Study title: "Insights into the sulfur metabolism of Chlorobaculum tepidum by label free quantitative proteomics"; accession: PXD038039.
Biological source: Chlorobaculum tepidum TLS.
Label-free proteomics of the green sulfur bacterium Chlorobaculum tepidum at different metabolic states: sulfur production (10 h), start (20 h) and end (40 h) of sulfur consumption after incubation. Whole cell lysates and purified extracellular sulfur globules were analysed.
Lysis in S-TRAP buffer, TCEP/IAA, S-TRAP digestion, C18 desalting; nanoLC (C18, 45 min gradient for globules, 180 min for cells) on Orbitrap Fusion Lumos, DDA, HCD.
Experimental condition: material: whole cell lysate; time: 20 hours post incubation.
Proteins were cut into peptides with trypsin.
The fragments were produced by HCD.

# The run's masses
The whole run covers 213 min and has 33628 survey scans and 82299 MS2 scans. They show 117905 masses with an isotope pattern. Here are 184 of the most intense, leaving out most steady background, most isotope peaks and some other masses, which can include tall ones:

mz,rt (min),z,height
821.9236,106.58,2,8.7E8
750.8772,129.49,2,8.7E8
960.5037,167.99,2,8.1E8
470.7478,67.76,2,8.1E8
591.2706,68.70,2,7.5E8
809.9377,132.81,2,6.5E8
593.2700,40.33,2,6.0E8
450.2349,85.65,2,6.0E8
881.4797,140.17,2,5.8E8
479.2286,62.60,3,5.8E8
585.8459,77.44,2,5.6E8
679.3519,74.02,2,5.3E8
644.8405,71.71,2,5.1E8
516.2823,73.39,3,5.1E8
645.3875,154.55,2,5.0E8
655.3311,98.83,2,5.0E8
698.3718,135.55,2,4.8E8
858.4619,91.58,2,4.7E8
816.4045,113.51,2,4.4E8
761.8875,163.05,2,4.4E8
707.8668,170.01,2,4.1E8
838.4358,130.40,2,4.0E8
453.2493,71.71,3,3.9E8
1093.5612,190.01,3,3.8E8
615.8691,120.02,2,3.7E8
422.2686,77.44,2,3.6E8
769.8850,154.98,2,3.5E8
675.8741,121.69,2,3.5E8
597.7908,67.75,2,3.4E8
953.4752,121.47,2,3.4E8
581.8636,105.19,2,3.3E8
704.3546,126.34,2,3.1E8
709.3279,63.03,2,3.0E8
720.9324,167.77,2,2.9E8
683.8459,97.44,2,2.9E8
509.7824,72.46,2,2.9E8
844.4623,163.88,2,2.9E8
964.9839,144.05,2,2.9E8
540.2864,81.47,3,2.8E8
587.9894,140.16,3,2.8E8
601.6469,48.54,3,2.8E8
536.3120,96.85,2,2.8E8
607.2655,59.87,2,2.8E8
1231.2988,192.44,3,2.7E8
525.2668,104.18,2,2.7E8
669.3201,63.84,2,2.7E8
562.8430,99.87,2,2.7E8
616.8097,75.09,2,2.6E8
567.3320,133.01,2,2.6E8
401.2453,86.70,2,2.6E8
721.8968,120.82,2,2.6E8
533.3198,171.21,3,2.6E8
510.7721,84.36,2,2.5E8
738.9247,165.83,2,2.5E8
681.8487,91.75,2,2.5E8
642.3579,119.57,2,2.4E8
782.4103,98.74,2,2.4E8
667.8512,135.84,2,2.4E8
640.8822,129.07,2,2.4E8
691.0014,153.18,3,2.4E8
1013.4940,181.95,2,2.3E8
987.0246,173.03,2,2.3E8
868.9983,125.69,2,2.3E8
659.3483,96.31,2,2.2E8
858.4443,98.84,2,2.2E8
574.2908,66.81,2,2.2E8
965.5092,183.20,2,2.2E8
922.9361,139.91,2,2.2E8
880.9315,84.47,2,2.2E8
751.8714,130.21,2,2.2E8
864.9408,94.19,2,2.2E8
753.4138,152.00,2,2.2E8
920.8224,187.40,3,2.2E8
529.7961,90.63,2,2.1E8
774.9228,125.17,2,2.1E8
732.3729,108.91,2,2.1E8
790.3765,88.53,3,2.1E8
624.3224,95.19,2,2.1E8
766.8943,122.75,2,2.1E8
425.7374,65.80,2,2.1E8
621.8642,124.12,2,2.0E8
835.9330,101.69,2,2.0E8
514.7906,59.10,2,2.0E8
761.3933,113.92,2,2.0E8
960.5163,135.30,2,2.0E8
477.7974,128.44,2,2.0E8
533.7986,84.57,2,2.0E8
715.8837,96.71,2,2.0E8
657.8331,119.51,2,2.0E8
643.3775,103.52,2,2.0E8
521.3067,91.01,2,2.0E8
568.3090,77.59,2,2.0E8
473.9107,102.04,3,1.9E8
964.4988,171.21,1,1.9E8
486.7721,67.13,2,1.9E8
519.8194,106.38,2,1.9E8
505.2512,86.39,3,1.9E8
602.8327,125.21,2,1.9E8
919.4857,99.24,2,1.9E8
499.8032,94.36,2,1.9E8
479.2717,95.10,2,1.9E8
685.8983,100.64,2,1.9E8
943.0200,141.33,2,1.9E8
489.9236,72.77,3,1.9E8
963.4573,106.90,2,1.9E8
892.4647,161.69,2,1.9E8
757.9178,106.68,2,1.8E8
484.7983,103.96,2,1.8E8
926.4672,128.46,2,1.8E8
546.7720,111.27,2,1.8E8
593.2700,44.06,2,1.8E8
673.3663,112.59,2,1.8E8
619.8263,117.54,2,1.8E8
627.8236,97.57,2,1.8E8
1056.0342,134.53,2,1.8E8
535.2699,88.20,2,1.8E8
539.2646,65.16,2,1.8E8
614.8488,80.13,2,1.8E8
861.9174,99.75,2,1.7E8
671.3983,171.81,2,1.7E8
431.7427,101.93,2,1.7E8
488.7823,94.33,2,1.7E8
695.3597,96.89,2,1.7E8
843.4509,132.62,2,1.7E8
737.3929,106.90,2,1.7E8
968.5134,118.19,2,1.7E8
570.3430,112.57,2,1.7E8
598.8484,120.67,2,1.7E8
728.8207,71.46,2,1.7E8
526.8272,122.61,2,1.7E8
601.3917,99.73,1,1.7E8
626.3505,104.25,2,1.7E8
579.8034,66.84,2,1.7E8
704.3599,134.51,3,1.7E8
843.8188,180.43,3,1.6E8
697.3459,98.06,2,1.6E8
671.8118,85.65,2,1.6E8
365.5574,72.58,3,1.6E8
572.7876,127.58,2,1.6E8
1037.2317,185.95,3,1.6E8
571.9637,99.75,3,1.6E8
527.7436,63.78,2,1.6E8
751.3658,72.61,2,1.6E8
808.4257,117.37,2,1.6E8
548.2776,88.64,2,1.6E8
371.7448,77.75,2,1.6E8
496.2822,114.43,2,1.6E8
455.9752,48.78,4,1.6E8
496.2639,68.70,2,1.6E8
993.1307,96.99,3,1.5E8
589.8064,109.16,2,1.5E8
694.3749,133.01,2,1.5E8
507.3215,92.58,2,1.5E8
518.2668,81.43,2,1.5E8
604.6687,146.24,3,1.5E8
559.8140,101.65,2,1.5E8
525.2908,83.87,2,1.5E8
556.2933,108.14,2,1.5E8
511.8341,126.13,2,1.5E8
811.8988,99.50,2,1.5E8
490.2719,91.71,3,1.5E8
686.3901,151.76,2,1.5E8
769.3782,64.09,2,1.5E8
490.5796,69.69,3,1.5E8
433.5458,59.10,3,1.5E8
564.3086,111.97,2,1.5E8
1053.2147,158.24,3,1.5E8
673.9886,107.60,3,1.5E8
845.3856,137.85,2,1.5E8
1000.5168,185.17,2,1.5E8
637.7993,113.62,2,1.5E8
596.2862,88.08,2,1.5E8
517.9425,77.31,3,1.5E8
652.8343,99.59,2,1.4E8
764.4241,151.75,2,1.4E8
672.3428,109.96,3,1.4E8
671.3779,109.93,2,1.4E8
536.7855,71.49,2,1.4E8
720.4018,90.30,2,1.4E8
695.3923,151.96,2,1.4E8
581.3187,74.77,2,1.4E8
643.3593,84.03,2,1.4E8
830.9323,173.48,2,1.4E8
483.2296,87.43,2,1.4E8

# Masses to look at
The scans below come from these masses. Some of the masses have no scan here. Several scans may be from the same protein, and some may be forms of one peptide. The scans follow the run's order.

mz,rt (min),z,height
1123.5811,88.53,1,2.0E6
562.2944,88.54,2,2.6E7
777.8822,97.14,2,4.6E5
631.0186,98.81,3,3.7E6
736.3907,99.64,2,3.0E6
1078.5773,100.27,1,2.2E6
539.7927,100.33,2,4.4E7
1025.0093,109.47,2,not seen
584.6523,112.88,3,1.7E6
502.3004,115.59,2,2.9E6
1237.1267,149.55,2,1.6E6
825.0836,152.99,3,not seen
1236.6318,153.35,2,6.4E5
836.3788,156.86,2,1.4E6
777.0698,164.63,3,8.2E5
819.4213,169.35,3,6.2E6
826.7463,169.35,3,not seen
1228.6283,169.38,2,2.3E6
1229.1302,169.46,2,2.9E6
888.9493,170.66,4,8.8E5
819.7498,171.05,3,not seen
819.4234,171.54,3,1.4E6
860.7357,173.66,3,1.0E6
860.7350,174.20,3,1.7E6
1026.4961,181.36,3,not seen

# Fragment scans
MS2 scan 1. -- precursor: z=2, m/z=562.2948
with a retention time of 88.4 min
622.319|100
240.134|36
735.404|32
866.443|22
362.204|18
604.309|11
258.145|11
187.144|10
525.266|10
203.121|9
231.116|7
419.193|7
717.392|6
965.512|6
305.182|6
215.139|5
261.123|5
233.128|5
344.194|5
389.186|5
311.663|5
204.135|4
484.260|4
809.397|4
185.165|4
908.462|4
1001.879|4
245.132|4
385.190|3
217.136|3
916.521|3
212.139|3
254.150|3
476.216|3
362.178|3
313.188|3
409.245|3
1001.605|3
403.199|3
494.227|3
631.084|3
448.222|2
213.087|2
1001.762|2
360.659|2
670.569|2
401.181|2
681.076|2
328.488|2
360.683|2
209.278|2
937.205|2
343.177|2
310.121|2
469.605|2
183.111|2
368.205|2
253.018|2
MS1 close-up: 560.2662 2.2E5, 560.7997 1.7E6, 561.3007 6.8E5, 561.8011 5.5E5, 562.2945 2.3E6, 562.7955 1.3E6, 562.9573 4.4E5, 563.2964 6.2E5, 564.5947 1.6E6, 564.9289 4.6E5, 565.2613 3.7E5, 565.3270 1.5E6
Proposed sequence: GTVMLPYGTGK - very high
Fragment assignments: {"203.121": "VM-CO internal", "204.135": "y2", "217.136": "ML-CO internal", "231.116": "VM internal", "233.128": "PY-CO internal", "240.134": "b3-H2O", "245.132": "ML internal", "258.145": "b3", "261.123": "PY internal", "305.182": "y3", "311.663": "y6^2+", "344.194": "y4-H2O", "362.204": "y4", "368.205": "y7^2+", "389.186": "b4", "419.193": "PYGT internal", "476.216": "PYGTG internal", "484.260": "b5-H2O", "525.266": "y5", "604.309": "y6-H2O", "622.319": "y6", "717.392": "y7-H2O", "735.404": "y7", "866.443": "y8", "965.512": "y9"}

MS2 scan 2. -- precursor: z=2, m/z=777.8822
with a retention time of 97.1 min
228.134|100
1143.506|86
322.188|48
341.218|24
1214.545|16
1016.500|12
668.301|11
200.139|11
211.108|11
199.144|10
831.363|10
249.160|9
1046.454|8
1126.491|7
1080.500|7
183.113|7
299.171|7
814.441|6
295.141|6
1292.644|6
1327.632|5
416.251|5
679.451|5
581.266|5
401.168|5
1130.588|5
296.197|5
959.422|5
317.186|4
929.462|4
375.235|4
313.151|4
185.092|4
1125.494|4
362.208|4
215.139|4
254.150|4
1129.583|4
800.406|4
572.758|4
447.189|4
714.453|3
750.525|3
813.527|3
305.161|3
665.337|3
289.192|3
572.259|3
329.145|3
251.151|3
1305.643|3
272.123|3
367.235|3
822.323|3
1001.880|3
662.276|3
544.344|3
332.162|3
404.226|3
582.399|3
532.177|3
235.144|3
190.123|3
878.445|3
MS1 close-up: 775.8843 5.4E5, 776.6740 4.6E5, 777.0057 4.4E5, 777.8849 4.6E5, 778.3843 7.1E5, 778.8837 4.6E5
Proposed sequence: INIAPSQYSSGDFR - very high
Fragment assignments: {"185.092": "PS internal", "200.139": "a2", "211.108": "b2-NH3", "228.134": "b2", "295.141": "PSQ-H2O internal", "299.171": "NIA internal", "305.161": "y2-NH3", "313.151": "PSQ internal", "322.188": "y2", "341.218": "b3", "572.259": "y10^2+", "572.758": "y10^2+ isotope", "581.266": "y5", "668.301": "y6", "831.363": "y7", "959.422": "y8", "1046.454": "y9", "1125.494": "y10-H2O", "1126.491": "y10-NH3", "1143.506": "y10", "1214.545": "y11", "1327.632": "y12"}
Probable second peptide in the scan: VVYLSDGEM(ox)AVVTR, charge 2, m/z 777.89; its peaks: b2 199.144, b3 362.208, y3 375.235, y8 878.445, y10 1080.500

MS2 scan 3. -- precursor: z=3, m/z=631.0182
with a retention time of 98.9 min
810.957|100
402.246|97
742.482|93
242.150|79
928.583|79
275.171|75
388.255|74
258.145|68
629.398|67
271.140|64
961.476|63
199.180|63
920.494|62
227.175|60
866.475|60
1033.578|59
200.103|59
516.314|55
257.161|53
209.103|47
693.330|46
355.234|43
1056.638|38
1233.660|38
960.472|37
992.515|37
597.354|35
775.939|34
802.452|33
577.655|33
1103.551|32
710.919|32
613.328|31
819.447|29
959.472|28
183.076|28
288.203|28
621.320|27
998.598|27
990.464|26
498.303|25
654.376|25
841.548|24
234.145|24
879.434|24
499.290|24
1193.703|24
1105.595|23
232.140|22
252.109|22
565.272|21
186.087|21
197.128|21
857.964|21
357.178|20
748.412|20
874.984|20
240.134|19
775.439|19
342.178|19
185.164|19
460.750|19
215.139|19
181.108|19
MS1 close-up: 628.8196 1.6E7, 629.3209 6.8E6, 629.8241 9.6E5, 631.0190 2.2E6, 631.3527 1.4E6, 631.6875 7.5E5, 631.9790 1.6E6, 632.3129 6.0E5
Proposed sequence: AAQAEINHQSVLLQIQK - very high
Fragment assignments: {"199.180": "LL-CO internal", "200.103": "AQ internal", "227.175": "LL internal", "242.150": "LQ internal", "252.109": "NH internal", "257.161": "y2-H2O", "258.145": "y2-NH3", "271.140": "b3", "275.171": "y2", "342.178": "b4", "355.234": "LLQ internal", "357.178": "EIN internal", "388.255": "y3", "498.303": "y4-H2O", "499.290": "y4-NH3", "516.314": "y4", "597.354": "y10^2+", "629.398": "y5", "654.376": "y11^2+", "710.919": "y12^2+", "742.482": "y6", "775.439": "y13^2+", "775.939": "y13^2+ isotope", "810.957": "y14^2+", "841.548": "y7", "866.475": "y15-NH3^2+", "874.984": "y15^2+", "928.583": "y8", "1056.638": "y9", "1193.703": "y10"}

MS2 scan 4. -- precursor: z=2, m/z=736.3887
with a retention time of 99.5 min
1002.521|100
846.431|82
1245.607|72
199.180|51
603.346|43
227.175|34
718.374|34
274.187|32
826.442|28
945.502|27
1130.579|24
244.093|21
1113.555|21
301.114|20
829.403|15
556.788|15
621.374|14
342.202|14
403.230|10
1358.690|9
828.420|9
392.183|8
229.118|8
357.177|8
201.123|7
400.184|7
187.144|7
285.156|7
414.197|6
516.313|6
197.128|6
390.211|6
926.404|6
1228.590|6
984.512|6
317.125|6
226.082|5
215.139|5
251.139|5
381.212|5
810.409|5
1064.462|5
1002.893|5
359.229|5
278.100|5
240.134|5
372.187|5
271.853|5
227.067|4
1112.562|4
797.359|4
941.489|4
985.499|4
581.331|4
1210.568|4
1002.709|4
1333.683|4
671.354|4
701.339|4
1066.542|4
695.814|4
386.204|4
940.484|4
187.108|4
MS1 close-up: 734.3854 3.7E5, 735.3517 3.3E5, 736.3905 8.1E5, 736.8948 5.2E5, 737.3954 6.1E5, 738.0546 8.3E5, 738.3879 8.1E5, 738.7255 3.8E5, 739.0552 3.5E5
Proposed sequence: ILDQGVQDSLEVR - very high
Fragment assignments: {"199.180": "a2", "201.123": "SL internal", "227.175": "b2", "229.118": "LD internal", "244.093": "DQ internal", "274.187": "y2", "285.156": "QGV internal", "301.114": "DQG internal", "342.202": "b3", "357.177": "LDQ internal", "386.204": "y3-NH3", "400.184": "DQGV internal", "403.230": "y3", "414.197": "LDQG internal", "516.313": "y4", "556.788": "y10-H2O^2+", "603.346": "y5", "718.374": "y6", "828.420": "y7-H2O", "829.403": "y7-NH3", "846.431": "y7", "945.502": "y8", "984.512": "y9-H2O", "985.499": "y9-NH3", "1002.521": "y9", "1112.562": "y10-H2O", "1113.555": "y10-NH3", "1130.579": "y10", "1228.590": "y11-NH3", "1245.607": "y11", "1358.690": "y12"}

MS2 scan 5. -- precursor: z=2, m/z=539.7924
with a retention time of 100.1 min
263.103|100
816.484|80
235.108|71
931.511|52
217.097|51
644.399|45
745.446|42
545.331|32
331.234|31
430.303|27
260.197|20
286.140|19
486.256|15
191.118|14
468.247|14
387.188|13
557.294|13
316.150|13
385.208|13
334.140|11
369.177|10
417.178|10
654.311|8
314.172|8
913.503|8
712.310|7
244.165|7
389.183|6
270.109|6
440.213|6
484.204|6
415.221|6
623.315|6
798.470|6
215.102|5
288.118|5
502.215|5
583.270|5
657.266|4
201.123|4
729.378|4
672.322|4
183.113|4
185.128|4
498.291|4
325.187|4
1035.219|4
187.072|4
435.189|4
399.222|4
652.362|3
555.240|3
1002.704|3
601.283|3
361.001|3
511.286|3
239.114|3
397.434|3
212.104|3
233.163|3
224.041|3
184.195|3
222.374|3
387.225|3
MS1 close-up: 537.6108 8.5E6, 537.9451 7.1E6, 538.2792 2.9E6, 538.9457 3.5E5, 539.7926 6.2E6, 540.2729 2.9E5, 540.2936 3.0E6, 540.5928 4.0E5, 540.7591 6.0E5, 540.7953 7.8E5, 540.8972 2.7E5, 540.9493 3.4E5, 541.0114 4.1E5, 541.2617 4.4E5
Proposed sequence: FDATVDVAIK - very high
Fragment assignments: {"183.113": "TV-H2O internal", "185.128": "AI internal", "187.072": "DA internal", "201.123": "TV internal", "215.102": "VD internal", "235.108": "a2", "260.197": "y2", "263.103": "b2", "270.109": "DAT-H2O internal", "286.140": "DVA internal", "288.118": "DAT internal", "314.172": "VDV internal", "316.150": "TVD internal", "331.234": "y3", "334.140": "b3", "385.208": "VDVA internal", "387.188": "DATV internal", "399.222": "DVAI internal", "415.221": "TVDV internal", "417.178": "b4-H2O", "430.303": "y4", "435.189": "b4", "545.331": "y5", "644.399": "y6", "745.446": "y7", "798.470": "y8-H2O", "816.484": "y8", "913.503": "y9-H2O", "931.511": "y9"}

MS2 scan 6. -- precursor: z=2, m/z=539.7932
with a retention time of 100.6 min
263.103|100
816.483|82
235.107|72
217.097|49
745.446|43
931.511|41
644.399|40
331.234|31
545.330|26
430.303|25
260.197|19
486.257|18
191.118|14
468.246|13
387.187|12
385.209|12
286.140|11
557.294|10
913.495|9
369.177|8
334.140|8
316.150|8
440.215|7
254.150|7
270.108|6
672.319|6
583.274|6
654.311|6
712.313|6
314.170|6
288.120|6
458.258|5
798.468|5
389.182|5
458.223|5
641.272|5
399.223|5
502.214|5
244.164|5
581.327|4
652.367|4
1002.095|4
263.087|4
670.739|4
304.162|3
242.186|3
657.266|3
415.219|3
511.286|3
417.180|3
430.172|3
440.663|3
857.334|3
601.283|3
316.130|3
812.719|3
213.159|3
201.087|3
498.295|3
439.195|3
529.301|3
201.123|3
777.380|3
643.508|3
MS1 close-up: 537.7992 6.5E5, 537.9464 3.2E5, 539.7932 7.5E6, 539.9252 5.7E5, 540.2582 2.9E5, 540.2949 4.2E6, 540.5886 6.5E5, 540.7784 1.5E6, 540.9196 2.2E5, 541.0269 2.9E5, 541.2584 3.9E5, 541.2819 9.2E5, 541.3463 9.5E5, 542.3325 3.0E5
Same precursor as scan 5. Recurring here: that scan's y2, y3, y4, y5, y6, y7, y8 and y9.
Proposed sequence: FDATVDVAIK - very high
Fragment assignments: {"201.123": "TV internal", "235.107": "a2", "242.186": "y2-H2O", "260.197": "y2", "263.103": "b2", "270.108": "DAT-H2O internal", "286.140": "DVA internal", "288.120": "DAT internal", "314.170": "VDV internal", "316.130": "b3-H2O", "316.150": "TVD internal", "331.234": "y3", "334.140": "b3", "385.209": "VDVA internal", "387.187": "DATV internal", "399.223": "DVAI internal", "415.219": "TVDV internal", "417.180": "b4-H2O", "430.303": "y4", "545.330": "y5", "644.399": "y6", "745.446": "y7", "798.468": "y8-H2O", "816.483": "y8", "913.495": "y9-H2O", "931.511": "y9"}

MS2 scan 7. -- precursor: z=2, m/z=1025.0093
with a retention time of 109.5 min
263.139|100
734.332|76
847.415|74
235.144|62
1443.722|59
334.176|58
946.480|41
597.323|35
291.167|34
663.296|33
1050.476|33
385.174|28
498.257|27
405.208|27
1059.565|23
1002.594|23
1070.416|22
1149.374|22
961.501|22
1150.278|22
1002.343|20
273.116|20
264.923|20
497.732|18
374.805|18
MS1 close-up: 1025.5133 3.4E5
Proposed sequence: VYAANSPSEAIVIAEENSGK - very high
Fragment assignments: {"235.144": "a2", "263.139": "b2", "291.167": "y3", "334.176": "b3", "385.174": "PSEA internal", "405.208": "b4", "498.257": "PSEAI internal", "597.323": "PSEAIV internal", "663.296": "y6", "734.332": "y7", "847.415": "y8", "946.480": "y9", "1059.565": "y10", "1443.722": "y14"}

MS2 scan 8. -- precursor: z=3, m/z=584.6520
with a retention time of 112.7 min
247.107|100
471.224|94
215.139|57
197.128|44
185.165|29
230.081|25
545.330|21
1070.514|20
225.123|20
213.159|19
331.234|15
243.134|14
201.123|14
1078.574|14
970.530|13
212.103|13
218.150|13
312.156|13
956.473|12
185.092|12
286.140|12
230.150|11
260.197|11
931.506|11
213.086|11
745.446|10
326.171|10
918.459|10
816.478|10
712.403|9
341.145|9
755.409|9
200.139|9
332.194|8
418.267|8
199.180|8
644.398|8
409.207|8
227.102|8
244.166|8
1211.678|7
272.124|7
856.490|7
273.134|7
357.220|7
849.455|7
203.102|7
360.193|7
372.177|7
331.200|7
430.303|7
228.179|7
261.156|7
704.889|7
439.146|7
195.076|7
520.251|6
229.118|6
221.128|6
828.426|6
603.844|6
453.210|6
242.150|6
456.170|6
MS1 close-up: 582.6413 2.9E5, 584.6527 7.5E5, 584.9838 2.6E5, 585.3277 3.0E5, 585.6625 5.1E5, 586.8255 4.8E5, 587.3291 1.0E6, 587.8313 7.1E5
Relative to scan 6, the neutral mass is about 673.36 Da heavier. Recurring here: that scan's y2, y3, y4, y5, y6, y7, y8 and y9.
Proposed sequence: EITTTKFDATVDVAIK - very high
Fragment assignments: {"215.139": "a2", "225.123": "b2-H2O", "243.134": "b2", "260.197": "y2", "286.140": "DVA internal", "326.171": "b3-H2O", "331.200": "TTK internal", "331.234": "y3", "430.303": "y4", "545.330": "y5", "603.844": "y11^2+", "644.398": "y6", "704.889": "y13^2+", "745.446": "y7", "755.409": "y14^2+", "816.478": "y8", "918.459": "b8-H2O", "931.506": "y9", "1078.574": "y10"}

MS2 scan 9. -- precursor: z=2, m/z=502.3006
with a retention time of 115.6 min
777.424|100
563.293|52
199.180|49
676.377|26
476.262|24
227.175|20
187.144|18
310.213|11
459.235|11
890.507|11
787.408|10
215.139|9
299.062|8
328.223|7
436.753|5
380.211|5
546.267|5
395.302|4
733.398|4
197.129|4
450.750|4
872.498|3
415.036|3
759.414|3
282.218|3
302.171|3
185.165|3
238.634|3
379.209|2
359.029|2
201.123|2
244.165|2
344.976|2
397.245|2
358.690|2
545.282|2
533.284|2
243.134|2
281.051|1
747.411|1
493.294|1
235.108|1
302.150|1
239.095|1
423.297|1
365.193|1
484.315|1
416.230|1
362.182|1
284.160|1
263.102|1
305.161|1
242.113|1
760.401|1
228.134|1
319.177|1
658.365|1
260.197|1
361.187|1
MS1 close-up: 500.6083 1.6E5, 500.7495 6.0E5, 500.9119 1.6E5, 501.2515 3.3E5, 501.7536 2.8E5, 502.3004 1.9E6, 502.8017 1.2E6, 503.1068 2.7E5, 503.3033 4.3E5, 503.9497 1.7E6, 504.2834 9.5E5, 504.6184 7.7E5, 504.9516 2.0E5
Proposed sequence: LLTISPGFR - very high
Fragment assignments: {"187.144": "LT-CO internal", "197.129": "LT-H2O internal", "199.180": "a2", "201.123": "IS internal", "215.139": "LT internal", "227.175": "b2", "238.634": "y4^2+", "242.113": "SPG internal", "284.160": "TIS-H2O internal", "302.150": "PGF internal", "302.171": "TIS internal", "305.161": "y2-NH3", "310.213": "b3-H2O", "328.223": "b3", "362.182": "y3-NH3", "379.209": "y3", "380.211": "y7-H2O^2+", "423.297": "b4-H2O", "436.753": "y8-H2O^2+", "459.235": "y4-NH3", "476.262": "y4", "493.294": "parent-H2O^2+", "545.282": "y5-H2O", "546.267": "y5-NH3", "563.293": "y5", "658.365": "y6-H2O", "676.377": "y6", "759.414": "y7-H2O", "760.401": "y7-NH3", "777.424": "y7", "872.498": "y8-H2O", "890.507": "y8"}

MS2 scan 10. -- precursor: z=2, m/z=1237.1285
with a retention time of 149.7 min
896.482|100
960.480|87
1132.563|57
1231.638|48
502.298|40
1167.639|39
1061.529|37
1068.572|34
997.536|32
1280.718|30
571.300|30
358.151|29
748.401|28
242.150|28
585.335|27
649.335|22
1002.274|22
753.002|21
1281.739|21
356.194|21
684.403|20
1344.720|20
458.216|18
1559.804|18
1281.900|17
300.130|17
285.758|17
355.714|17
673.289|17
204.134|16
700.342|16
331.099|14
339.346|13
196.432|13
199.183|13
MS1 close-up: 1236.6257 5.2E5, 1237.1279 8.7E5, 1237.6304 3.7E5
Proposed sequence: IQNGWTDVDVIVATPDVM(ox)GQLGK at M+1 - very high
Fragment assignments: {"204.134": "y2", "242.150": "b2", "300.130": "QNG internal", "356.194": "b3", "358.151": "NGW internal", "502.298": "y5", "585.335": "y6-CH4SO", "649.335": "y6", "684.403": "y7-CH4SO", "700.342": "b6", "748.401": "y7", "896.482": "y9-CH4SO", "960.480": "y9", "997.536": "y10-CH4SO", "1061.529": "y10", "1068.572": "y11-CH4SO", "1132.563": "y11", "1167.639": "y12-CH4SO", "1231.638": "y12", "1280.718": "y13-CH4SO", "1344.720": "y13"}

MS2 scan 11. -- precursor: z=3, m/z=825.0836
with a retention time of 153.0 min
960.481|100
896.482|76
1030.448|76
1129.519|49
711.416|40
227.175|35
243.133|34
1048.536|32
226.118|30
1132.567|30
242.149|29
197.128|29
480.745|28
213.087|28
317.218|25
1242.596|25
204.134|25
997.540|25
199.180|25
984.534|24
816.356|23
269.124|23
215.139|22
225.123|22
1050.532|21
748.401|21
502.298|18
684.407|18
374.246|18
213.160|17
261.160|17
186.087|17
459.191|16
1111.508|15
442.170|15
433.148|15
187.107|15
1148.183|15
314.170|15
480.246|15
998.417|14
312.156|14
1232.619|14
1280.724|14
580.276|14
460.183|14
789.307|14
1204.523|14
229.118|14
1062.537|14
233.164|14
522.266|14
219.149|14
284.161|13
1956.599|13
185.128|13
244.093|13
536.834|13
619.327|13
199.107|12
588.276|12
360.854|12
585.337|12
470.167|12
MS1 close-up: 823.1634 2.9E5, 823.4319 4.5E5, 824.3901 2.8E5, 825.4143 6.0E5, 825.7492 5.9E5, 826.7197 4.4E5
Proposed sequence: IQN(deam)GWTDVDVIVATPDVM(ox)GQLGK - very high
Fragment assignments: {"187.107": "y2-NH3", "204.134": "y2", "225.123": "b2-NH3", "242.149": "b2", "312.156": "PDV internal", "314.170": "VDV internal", "317.218": "y3", "459.191": "PDVM(ox) internal", "460.183": "N(deam)GWT internal", "480.745": "y9^2+", "502.298": "y5", "522.266": "y10-H2O^2+", "585.337": "y6-CH4SO", "684.407": "y7-CH4SO", "748.401": "y7", "816.356": "b7", "896.482": "y9-CH4SO", "960.481": "y9", "1030.448": "b9", "1111.508": "b10-H2O", "1129.519": "b10", "1132.567": "y11", "1242.596": "b11", "1280.724": "y13-CH4SO"}

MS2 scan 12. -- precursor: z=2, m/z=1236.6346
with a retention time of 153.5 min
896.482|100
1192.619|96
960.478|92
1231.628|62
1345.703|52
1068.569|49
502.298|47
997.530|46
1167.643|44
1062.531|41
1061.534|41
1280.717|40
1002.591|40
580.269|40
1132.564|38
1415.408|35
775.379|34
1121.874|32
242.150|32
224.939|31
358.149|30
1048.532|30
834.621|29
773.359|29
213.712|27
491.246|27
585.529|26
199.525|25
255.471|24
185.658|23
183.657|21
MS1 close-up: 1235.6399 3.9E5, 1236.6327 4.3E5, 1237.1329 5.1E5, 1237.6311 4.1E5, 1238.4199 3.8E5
Compared with scan 11, this peptide measures about 0.97 Da lighter. Recurring here: scan 11's b2, y5, y9 and y11.
Proposed sequence: IQNGWTDVDVIVATPDVM(ox)GQLGK - high
Fragment assignments: {"242.150": "b2", "358.149": "NGW internal", "502.298": "y5", "896.482": "y9-CH4SO", "960.478": "y9", "997.530": "y10-CH4SO", "1061.534": "y10", "1062.531": "y10 isotope", "1068.569": "y11-CH4SO", "1132.564": "y11", "1167.643": "y12-CH4SO", "1231.628": "y12", "1280.717": "y13-CH4SO"}

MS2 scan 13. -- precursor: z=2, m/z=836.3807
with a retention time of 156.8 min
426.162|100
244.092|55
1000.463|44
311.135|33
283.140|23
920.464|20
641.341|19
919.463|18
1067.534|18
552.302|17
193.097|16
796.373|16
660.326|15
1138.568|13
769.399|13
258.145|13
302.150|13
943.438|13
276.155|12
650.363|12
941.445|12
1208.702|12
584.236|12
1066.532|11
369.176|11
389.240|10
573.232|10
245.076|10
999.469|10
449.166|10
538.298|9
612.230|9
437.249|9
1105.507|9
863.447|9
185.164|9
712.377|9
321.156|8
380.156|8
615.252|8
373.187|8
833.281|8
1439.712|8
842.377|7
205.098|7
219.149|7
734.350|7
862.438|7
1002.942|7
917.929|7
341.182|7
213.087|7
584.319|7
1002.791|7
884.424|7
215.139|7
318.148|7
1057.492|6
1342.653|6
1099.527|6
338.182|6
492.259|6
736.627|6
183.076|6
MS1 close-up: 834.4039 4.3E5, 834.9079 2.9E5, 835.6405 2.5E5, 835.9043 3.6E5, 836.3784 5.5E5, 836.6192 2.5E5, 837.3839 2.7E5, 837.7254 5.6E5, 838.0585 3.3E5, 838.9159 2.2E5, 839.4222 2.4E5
Proposed sequence: (pyro)-EAGADFVGFEDYIEK - moderate
Fragment assignments: {"183.076": "b2", "244.092": "GAD internal", "258.145": "y2-H2O", "276.155": "y2", "283.140": "a4", "311.135": "b4", "389.240": "y3", "426.162": "b5", "449.166": "GFED internal", "552.302": "y4", "573.232": "b6", "796.373": "y6", "943.438": "y7", "1000.463": "y8", "1099.527": "y9"}

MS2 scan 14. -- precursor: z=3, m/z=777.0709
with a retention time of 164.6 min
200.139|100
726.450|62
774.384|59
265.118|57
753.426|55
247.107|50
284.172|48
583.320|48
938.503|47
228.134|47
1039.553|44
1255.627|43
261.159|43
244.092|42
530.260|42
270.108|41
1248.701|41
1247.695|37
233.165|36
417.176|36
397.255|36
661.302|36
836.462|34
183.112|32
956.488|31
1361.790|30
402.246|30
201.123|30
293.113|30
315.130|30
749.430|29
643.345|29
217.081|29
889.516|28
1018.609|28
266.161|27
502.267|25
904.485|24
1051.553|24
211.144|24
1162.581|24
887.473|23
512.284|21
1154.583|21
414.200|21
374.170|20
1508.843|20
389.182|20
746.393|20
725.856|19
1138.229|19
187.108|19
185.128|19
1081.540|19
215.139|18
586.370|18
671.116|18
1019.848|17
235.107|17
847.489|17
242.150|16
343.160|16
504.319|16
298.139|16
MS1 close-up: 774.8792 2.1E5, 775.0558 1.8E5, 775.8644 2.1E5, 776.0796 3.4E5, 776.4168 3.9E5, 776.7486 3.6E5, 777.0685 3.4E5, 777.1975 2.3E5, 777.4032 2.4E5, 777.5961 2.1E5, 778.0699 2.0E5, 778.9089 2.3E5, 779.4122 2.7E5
Proposed sequence: LPGDFIMLSVTDTGQGIADIHK at M+1 - very high
Fragment assignments: {"211.144": "b2", "242.150": "GIA internal", "266.161": "y2-H2O", "270.108": "PGD internal", "284.172": "y2", "397.255": "y3", "417.176": "PGDF internal", "502.267": "a5", "512.284": "y4", "530.260": "b5", "583.320": "y5", "643.345": "b6", "661.302": "PGDFIM internal", "746.393": "a7", "753.426": "y7", "774.384": "b7", "887.473": "b8", "938.503": "y9", "956.488": "b9-H2O", "1039.553": "y10", "1154.583": "y11", "1255.627": "y12"}

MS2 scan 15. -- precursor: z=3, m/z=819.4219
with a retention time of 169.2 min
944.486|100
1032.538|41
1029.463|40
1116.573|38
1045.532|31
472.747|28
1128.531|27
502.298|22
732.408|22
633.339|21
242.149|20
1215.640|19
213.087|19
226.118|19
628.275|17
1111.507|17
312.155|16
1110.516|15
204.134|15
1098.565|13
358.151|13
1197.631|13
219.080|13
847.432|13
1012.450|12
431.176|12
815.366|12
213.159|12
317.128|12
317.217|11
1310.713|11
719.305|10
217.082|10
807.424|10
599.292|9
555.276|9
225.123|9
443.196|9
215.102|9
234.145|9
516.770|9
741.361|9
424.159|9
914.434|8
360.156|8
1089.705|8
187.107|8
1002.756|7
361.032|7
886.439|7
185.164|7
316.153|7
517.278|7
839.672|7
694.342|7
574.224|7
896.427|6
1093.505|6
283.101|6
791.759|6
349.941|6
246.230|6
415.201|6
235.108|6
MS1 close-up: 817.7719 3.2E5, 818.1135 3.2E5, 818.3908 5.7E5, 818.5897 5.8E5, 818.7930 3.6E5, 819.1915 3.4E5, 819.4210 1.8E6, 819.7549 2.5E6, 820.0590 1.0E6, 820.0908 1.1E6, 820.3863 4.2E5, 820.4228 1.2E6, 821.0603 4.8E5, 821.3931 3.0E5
Compared with scan 12, the neutral mass is about 16.01 Da lighter. Shared peaks include that scan's b2 and y5. Moved by the same mass: that scan's y9 to 944.486, y10 to 1045.532, y11 to 1116.573, y12 to 1215.640.
Proposed sequence: IQNGWTDVDVIVATPDVMGQLGK - very high
Fragment assignments: {"185.164": "VI-CO internal", "187.107": "y2-NH3", "204.134": "y2", "213.087": "PD internal", "213.159": "VI internal", "215.102": "DV internal", "217.082": "TD internal", "225.123": "b2-NH3", "242.149": "b2", "312.155": "PDV internal", "317.128": "MGQ internal", "317.217": "y3", "358.151": "NGW internal", "431.176": "TDVD internal", "443.196": "PDVM internal", "472.747": "y9^2+", "502.298": "y5", "599.292": "b5", "628.275": "PDVMGQ internal", "633.339": "y6", "732.408": "y7", "815.366": "b7", "847.432": "y8", "886.439": "a8", "896.427": "b8-H2O", "914.434": "b8", "944.486": "y9", "1029.463": "b9", "1045.532": "y10", "1098.565": "y11-H2O", "1110.516": "b10-H2O", "1111.507": "b10-NH3", "1116.573": "y11", "1128.531": "b10", "1197.631": "y12-H2O", "1215.640": "y12", "1310.713": "y13-H2O"}
Probable second peptide in the scan: M(ox)ASIDGQVFGSDSLPQLSEMLSK, charge 3, m/z 819.39; its peaks: b2 219.080, y2 234.145, y6 694.342, b7 719.305, y7 807.424, y9 1032.538

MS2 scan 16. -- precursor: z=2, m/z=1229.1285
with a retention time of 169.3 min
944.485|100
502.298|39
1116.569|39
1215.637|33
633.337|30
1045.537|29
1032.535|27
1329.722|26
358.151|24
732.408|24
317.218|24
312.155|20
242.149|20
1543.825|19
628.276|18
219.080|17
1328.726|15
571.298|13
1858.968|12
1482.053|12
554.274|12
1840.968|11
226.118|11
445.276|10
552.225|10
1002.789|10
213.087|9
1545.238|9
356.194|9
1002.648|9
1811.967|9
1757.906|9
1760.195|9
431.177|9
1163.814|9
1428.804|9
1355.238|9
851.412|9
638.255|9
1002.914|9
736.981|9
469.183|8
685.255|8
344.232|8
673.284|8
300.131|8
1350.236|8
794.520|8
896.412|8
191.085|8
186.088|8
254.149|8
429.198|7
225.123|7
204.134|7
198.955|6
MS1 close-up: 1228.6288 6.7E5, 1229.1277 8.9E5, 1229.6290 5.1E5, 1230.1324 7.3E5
Proposed sequence: IQNGWTDVDVIVATPDVMGQLGK at M+1 - very high
Fragment assignments: {"186.088": "GQ internal", "204.134": "y2", "213.087": "PD internal", "225.123": "b2-NH3", "242.149": "b2", "300.131": "QNG internal", "312.155": "PDV internal", "317.218": "y3", "356.194": "b3", "358.151": "NGW internal", "429.198": "DVDV internal", "431.177": "TDVD internal", "445.276": "y4", "502.298": "y5", "628.276": "PDVMGQ internal", "633.337": "y6", "732.408": "y7", "944.485": "y9", "1045.537": "y10", "1116.569": "y11", "1215.637": "y12", "1328.726": "y13", "1329.722": "y13 isotope"}

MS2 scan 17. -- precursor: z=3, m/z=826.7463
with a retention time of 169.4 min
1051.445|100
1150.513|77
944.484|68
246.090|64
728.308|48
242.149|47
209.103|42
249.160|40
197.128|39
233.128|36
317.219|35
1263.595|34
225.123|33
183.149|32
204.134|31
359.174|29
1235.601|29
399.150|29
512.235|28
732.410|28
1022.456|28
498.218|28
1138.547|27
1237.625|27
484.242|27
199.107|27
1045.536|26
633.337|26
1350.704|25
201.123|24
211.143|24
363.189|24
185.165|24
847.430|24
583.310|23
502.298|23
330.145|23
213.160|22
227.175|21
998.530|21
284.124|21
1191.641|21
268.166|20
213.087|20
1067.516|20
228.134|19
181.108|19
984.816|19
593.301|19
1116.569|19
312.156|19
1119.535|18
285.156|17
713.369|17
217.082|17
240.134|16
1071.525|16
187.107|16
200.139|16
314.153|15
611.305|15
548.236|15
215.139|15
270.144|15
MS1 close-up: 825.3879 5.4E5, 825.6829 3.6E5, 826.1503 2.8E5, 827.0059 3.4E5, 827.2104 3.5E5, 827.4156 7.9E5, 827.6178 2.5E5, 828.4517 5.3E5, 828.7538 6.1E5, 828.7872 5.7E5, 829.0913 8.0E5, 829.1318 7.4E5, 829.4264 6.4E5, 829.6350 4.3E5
Against scan 15, the neutral mass is about 21.97 Da heavier. Recurring here: that scan's y3, y5, y6, y7, y8, y9, y10 and y11. Shifted by that mass: that scan's b9 to 1051.445, b10 to 1150.513.
Proposed sequence: IQNGWTDVDVIVATPDVMGQLGK with a sodium ion in place of a proton (+21.982 Da); the site is not settled - high
Fragment assignments: {"187.107": "y2-NH3", "204.134": "y2", "225.123": "b2-NH3", "242.149": "b2", "270.144": "ATP internal", "312.156": "PDV internal", "317.219": "y3", "502.298": "y5", "633.337": "y6", "732.410": "y7", "847.430": "y8", "944.484": "y9", "1045.536": "y10", "1051.445": "b9", "1116.569": "y11", "1150.513": "b10", "1235.601": "a11", "1263.595": "b11"}

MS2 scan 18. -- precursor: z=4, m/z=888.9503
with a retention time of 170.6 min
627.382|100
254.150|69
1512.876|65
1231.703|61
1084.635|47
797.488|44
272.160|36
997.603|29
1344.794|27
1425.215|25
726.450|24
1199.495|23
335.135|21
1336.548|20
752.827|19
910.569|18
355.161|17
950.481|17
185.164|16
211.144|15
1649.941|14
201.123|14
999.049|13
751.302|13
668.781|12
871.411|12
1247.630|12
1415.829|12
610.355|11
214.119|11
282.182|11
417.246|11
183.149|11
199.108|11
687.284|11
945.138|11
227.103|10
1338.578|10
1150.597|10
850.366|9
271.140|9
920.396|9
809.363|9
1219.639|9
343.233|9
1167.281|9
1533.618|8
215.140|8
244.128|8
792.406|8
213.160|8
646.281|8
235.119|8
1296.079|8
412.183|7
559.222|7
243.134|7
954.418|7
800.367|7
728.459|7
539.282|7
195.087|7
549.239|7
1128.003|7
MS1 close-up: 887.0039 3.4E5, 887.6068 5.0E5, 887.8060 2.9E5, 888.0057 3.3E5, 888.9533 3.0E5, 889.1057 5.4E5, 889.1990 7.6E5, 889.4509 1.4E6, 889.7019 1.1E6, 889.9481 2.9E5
Proposed sequence: ASIVNGYPEQGHSDVSFDHPAIFSSLAVPIIER - high
Fragment assignments: {"183.149": "PI-CO internal", "185.164": "IV-CO internal", "195.087": "GH internal", "199.108": "PE-CO internal", "201.123": "SI internal", "211.144": "PI internal", "213.160": "IV internal", "214.119": "VN internal", "215.140": "IE-CO internal", "227.103": "PE internal", "235.119": "HP internal", "243.134": "IE internal", "254.150": "b3-H2O", "271.140": "VNG internal", "272.160": "b3", "282.182": "PAI internal", "335.135": "NGY internal", "355.161": "PEQ internal", "412.183": "PEQG internal", "417.246": "y3", "549.239": "PEQGH internal", "610.355": "y5-NH3", "627.382": "y5", "726.450": "y6", "797.488": "y7", "910.569": "y8", "997.603": "y9", "1084.635": "y10", "1150.597": "y21^2+", "1231.703": "y11", "1247.630": "y23^2+", "1344.794": "y12", "1415.829": "y13", "1512.876": "y14", "1649.941": "y15"}

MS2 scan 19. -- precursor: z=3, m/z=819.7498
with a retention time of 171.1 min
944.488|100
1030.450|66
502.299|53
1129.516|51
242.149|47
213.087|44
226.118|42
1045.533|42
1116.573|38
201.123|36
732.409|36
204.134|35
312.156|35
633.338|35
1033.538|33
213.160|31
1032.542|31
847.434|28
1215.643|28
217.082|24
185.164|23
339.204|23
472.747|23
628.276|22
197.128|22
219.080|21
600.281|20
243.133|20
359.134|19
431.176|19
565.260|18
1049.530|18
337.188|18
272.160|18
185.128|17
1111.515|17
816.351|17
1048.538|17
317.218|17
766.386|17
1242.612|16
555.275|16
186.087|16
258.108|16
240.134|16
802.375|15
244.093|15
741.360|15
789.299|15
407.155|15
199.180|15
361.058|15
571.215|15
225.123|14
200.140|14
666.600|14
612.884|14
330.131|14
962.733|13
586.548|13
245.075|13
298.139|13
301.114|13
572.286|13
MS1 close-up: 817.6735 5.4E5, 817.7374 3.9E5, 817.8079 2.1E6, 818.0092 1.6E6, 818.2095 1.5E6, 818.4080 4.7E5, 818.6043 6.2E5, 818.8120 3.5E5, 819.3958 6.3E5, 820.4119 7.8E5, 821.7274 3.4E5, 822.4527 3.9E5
Compared with scan 15, this peptide measures about 0.98 Da heavier. Recurring here: scan 15's y6, y7, y8, y9, y9^2+, y10, y11 and y12. Moved by the same mass: scan 15's b5 to 600.281, b7 to 816.351, b9 to 1030.450, b10 to 1129.516.
Proposed sequence: IQN(deam)GWTDVDVIVATPDVMGQLGK - high
Fragment assignments: {"185.164": "VI-CO internal", "186.087": "GQ internal", "204.134": "y2", "213.087": "PD internal", "213.160": "VI internal", "217.082": "TD internal", "225.123": "b2-NH3", "242.149": "b2", "244.093": "QN(deam) internal", "272.160": "VAT internal", "301.114": "QN(deam)G internal", "312.156": "PDV internal", "317.218": "y3", "330.131": "DVD internal", "359.134": "N(deam)GW internal", "431.176": "TDVD internal", "472.747": "y9^2+", "502.299": "y5", "572.286": "a5", "600.281": "b5", "628.276": "PDVMGQ internal", "633.338": "y6", "732.409": "y7", "816.351": "b7", "847.434": "y8", "944.488": "y9", "1030.450": "b9", "1045.533": "y10", "1111.515": "b10-H2O", "1116.573": "y11", "1129.516": "b10", "1215.643": "y12", "1242.612": "b11"}

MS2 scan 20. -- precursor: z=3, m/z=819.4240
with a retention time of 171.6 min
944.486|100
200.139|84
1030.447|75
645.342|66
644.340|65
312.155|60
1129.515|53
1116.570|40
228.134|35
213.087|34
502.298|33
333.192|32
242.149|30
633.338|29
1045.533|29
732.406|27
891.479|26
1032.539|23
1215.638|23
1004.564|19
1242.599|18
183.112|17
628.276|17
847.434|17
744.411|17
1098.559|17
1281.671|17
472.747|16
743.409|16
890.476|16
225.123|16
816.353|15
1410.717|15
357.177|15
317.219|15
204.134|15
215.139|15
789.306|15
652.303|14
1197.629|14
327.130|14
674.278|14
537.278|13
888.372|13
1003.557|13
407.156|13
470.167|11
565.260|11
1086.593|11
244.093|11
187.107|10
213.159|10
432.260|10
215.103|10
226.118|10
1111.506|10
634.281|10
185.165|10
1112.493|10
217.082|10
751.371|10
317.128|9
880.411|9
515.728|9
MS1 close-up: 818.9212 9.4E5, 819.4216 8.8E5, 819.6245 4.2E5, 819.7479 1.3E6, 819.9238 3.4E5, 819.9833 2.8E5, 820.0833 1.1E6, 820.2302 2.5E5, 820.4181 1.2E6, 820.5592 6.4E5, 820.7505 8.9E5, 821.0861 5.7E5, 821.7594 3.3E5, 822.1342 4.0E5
Same precursor as scan 15, but 2 min later. Shared peaks include that scan's y6, y7, y8, y9, y9^2+, y10, y11 and y12.
Proposed sequence: IQNGWTDVDVIVATPDVMGQLGK - very high
Fragment assignments: {"187.107": "y2-NH3", "204.134": "y2", "225.123": "b2-NH3", "242.149": "b2", "312.155": "PDV internal", "317.128": "MGQ internal", "317.219": "y3", "472.747": "y9^2+", "502.298": "y5", "628.276": "PDVMGQ internal", "633.338": "y6", "732.406": "y7", "847.434": "y8", "944.486": "y9", "1045.533": "y10", "1098.559": "y11-H2O", "1111.506": "b10-NH3", "1116.570": "y11", "1197.629": "y12-H2O", "1215.638": "y12"}

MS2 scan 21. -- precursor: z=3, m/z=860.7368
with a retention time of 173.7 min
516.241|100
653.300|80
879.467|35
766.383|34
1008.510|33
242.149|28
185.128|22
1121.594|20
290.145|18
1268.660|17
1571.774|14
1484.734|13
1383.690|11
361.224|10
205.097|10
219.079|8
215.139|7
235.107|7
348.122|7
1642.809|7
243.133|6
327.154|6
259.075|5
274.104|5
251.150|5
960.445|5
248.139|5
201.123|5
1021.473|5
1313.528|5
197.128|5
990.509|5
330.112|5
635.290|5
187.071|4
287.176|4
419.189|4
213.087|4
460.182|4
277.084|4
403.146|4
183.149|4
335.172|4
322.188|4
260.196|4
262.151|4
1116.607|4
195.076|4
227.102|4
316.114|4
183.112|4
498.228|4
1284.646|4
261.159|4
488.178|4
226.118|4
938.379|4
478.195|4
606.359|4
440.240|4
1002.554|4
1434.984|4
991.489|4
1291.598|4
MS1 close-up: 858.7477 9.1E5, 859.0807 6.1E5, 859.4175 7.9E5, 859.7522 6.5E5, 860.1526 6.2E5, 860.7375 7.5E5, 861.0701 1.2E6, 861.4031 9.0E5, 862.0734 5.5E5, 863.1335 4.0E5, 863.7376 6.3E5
Proposed sequence: IAGFSDAEM(ox)ASTDFLELIHPEDR - very high
Fragment assignments: {"185.128": "b2", "187.071": "DA internal", "205.097": "GF internal", "215.139": "LE-CO internal", "219.079": "M(ox)A internal", "227.102": "PE internal", "235.107": "FS internal", "242.149": "b3", "243.133": "LE internal", "251.150": "IH internal", "259.075": "EM(ox)-H2O internal", "261.159": "FL internal", "274.104": "SDA internal", "277.084": "EM(ox) internal", "290.145": "y2", "316.114": "DAE internal", "327.154": "y5^2+", "330.112": "AEM(ox)-H2O internal", "348.122": "AEM(ox) internal", "403.146": "SDAE internal", "419.189": "y3", "440.240": "y7^2+", "498.228": "y4-H2O", "516.241": "y4", "635.290": "y5-H2O", "653.300": "y5", "766.383": "y6", "879.467": "y7", "991.489": "y8-NH3", "1008.510": "y8", "1121.594": "y9", "1268.660": "y10", "1383.690": "y11", "1484.734": "y12", "1571.774": "y13", "1642.809": "y14"}

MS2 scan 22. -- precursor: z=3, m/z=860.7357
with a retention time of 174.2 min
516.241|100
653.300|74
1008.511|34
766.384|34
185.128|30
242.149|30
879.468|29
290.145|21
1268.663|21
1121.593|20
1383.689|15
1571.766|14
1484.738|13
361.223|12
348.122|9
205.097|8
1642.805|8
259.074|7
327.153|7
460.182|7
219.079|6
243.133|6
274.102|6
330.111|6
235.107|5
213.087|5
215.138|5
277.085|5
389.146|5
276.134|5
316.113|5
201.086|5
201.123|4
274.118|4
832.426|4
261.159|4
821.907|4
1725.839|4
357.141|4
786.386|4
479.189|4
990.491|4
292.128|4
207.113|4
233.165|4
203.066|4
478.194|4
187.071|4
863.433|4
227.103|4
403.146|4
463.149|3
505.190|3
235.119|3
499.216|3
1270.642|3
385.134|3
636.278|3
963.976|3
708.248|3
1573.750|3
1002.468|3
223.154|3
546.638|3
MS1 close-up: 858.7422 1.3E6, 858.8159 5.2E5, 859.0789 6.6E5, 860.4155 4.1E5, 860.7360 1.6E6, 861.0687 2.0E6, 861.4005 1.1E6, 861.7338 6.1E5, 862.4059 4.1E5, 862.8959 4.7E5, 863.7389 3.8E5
Same precursor as scan 21. Recurring here: scan 21's y7, y8, y9, y10, y11, y12, y13 and y14.
Proposed sequence: IAGFSDAEM(ox)ASTDFLELIHPEDR - very high
Fragment assignments: {"185.128": "b2", "187.071": "DA internal", "201.086": "AE internal", "203.066": "SD internal", "205.097": "GF internal", "207.113": "FS-CO internal", "215.138": "LE-CO internal", "219.079": "M(ox)A internal", "227.103": "PE internal", "233.165": "FL-CO internal", "235.107": "FS internal", "235.119": "HP internal", "242.149": "b3", "243.133": "LE internal", "259.074": "EM(ox)-H2O internal", "261.159": "FL internal", "274.102": "SDA internal", "274.118": "GFS-H2O internal", "276.134": "AGF internal", "277.085": "EM(ox) internal", "290.145": "y2", "292.128": "GFS internal", "316.113": "DAE internal", "327.153": "y5^2+", "330.111": "AEM(ox)-H2O internal", "348.122": "AEM(ox) internal", "403.146": "SDAE internal", "463.149": "DAEM(ox) internal", "479.189": "HPED internal", "499.216": "y4-NH3", "516.241": "y4", "636.278": "y5-NH3", "653.300": "y5", "766.384": "y6", "786.386": "y13^2+", "821.907": "y14^2+", "879.468": "y7", "990.491": "y8-H2O", "1008.511": "y8", "1121.593": "y9", "1268.663": "y10", "1383.689": "y11", "1484.738": "y12", "1571.766": "y13", "1642.805": "y14", "1725.839": "y15-CH4SO"}

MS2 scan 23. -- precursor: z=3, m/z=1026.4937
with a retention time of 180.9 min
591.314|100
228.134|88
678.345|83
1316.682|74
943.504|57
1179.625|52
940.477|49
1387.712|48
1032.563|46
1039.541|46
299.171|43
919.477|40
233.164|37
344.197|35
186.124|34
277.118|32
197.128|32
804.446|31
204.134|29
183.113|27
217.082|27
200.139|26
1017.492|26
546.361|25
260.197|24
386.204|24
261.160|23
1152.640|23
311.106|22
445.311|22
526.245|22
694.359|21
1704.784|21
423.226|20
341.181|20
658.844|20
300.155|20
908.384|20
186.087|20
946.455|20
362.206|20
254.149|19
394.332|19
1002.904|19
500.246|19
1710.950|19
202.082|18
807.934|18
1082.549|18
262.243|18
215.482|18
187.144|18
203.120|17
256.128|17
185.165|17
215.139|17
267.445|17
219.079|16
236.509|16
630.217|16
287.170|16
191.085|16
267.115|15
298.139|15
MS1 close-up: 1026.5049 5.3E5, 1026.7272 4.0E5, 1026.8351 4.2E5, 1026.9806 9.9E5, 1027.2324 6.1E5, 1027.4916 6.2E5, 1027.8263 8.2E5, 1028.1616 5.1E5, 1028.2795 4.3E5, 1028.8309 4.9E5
Proposed sequence: SMFEQADVPVFITDTDGALVYVSPAFEK at M+1 - moderate / SMFEQ(deam)ADVPVFITDTDGALVYVSPAFEK - very low
Either deamidation, or the instrument picked a heavier isotope.
Fragment assignments (top candidate): {"191.085": "a2", "219.079": "b2", "256.128": "SPA internal", "344.197": "PVF internal", "362.206": "FIT internal", "423.226": "y3", "591.314": "y5", "678.345": "y6", "908.384": "b8", "940.477": "y8", "1039.541": "y9", "1152.640": "y10"}

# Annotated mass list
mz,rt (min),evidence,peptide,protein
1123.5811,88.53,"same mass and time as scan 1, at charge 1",GTVMLPYGTGK,rplA
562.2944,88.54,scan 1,GTVMLPYGTGK,rplA
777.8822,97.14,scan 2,INIAPSQYSSGDFR,histidine kinase (Q8KCL9)
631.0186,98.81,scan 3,AAQAEINHQSVLLQIQK,histidine kinase (Q8KCL9)
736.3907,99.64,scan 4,ILDQGVQDSLEVR,histidine kinase (Q8KCL9)
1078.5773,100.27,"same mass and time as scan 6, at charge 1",FDATVDVAIK,rplA
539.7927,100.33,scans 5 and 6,FDATVDVAIK,rplA
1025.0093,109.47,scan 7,VYAANSPSEAIVIAEENSGK,histidine kinase (Q8KCL9)
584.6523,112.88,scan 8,EITTTKFDATVDVAIK,rplA
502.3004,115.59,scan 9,LLTISPGFR,histidine kinase (Q8KCL9)
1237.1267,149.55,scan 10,IQNGWTDVDVIVATPDVM(ox)GQLGK at M+1,rplA
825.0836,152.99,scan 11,IQN(deam)GWTDVDVIVATPDVM(ox)GQLGK,rplA
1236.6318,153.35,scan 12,IQNGWTDVDVIVATPDVM(ox)GQLGK,rplA
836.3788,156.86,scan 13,(pyro)-EAGADFVGFEDYIEK (uncertain),"rplA, if the peptide is right"
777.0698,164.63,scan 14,LPGDFIMLSVTDTGQGIADIHK at M+1,histidine kinase (Q8KCL9)
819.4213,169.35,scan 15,IQNGWTDVDVIVATPDVMGQLGK,rplA
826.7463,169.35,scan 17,IQNGWTDVDVIVATPDVMGQLGK + a sodium ion in place of a proton (+21.982 Da) (site open),rplA
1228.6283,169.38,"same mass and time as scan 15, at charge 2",IQNGWTDVDVIVATPDVMGQLGK,rplA
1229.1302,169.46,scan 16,IQNGWTDVDVIVATPDVMGQLGK at M+1,rplA
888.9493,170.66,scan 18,ASIVNGYPEQGHSDVSFDHPAIFSSLAVPIIER,histidine kinase (Q8KCL9)
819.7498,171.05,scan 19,IQN(deam)GWTDVDVIVATPDVMGQLGK,rplA
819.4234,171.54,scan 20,IQNGWTDVDVIVATPDVMGQLGK,rplA
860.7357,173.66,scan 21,IAGFSDAEM(ox)ASTDFLELIHPEDR,histidine kinase (Q8KCL9)
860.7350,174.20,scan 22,IAGFSDAEM(ox)ASTDFLELIHPEDR,histidine kinase (Q8KCL9)
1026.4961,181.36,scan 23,SMFEQADVPVFITDTDGALVYVSPAFEK at M+1 (uncertain),histidine kinase (Q8KCL9)

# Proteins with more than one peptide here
- Scans 1, 5, 6, 8, 10, 11, 12, 15, 16, 17, 19 and 20: 4 peptides of Large ribosomal subunit protein uL1 (rplA, Q8KG18). These scans cover residues 32-47, 61-71 and 104-126 of its 231 residues. Scan 13 may belong here too.
- Scans 2, 3, 4, 7, 9, 14, 18, 21, 22 and 23: 9 peptides of histidine kinase (CT1396, Q8KCL9). These scans cover residues 47-69, 79-91, 144-171, 348-380, 420-436, 579-614, 714-733 and 755-763 of its 808 residues.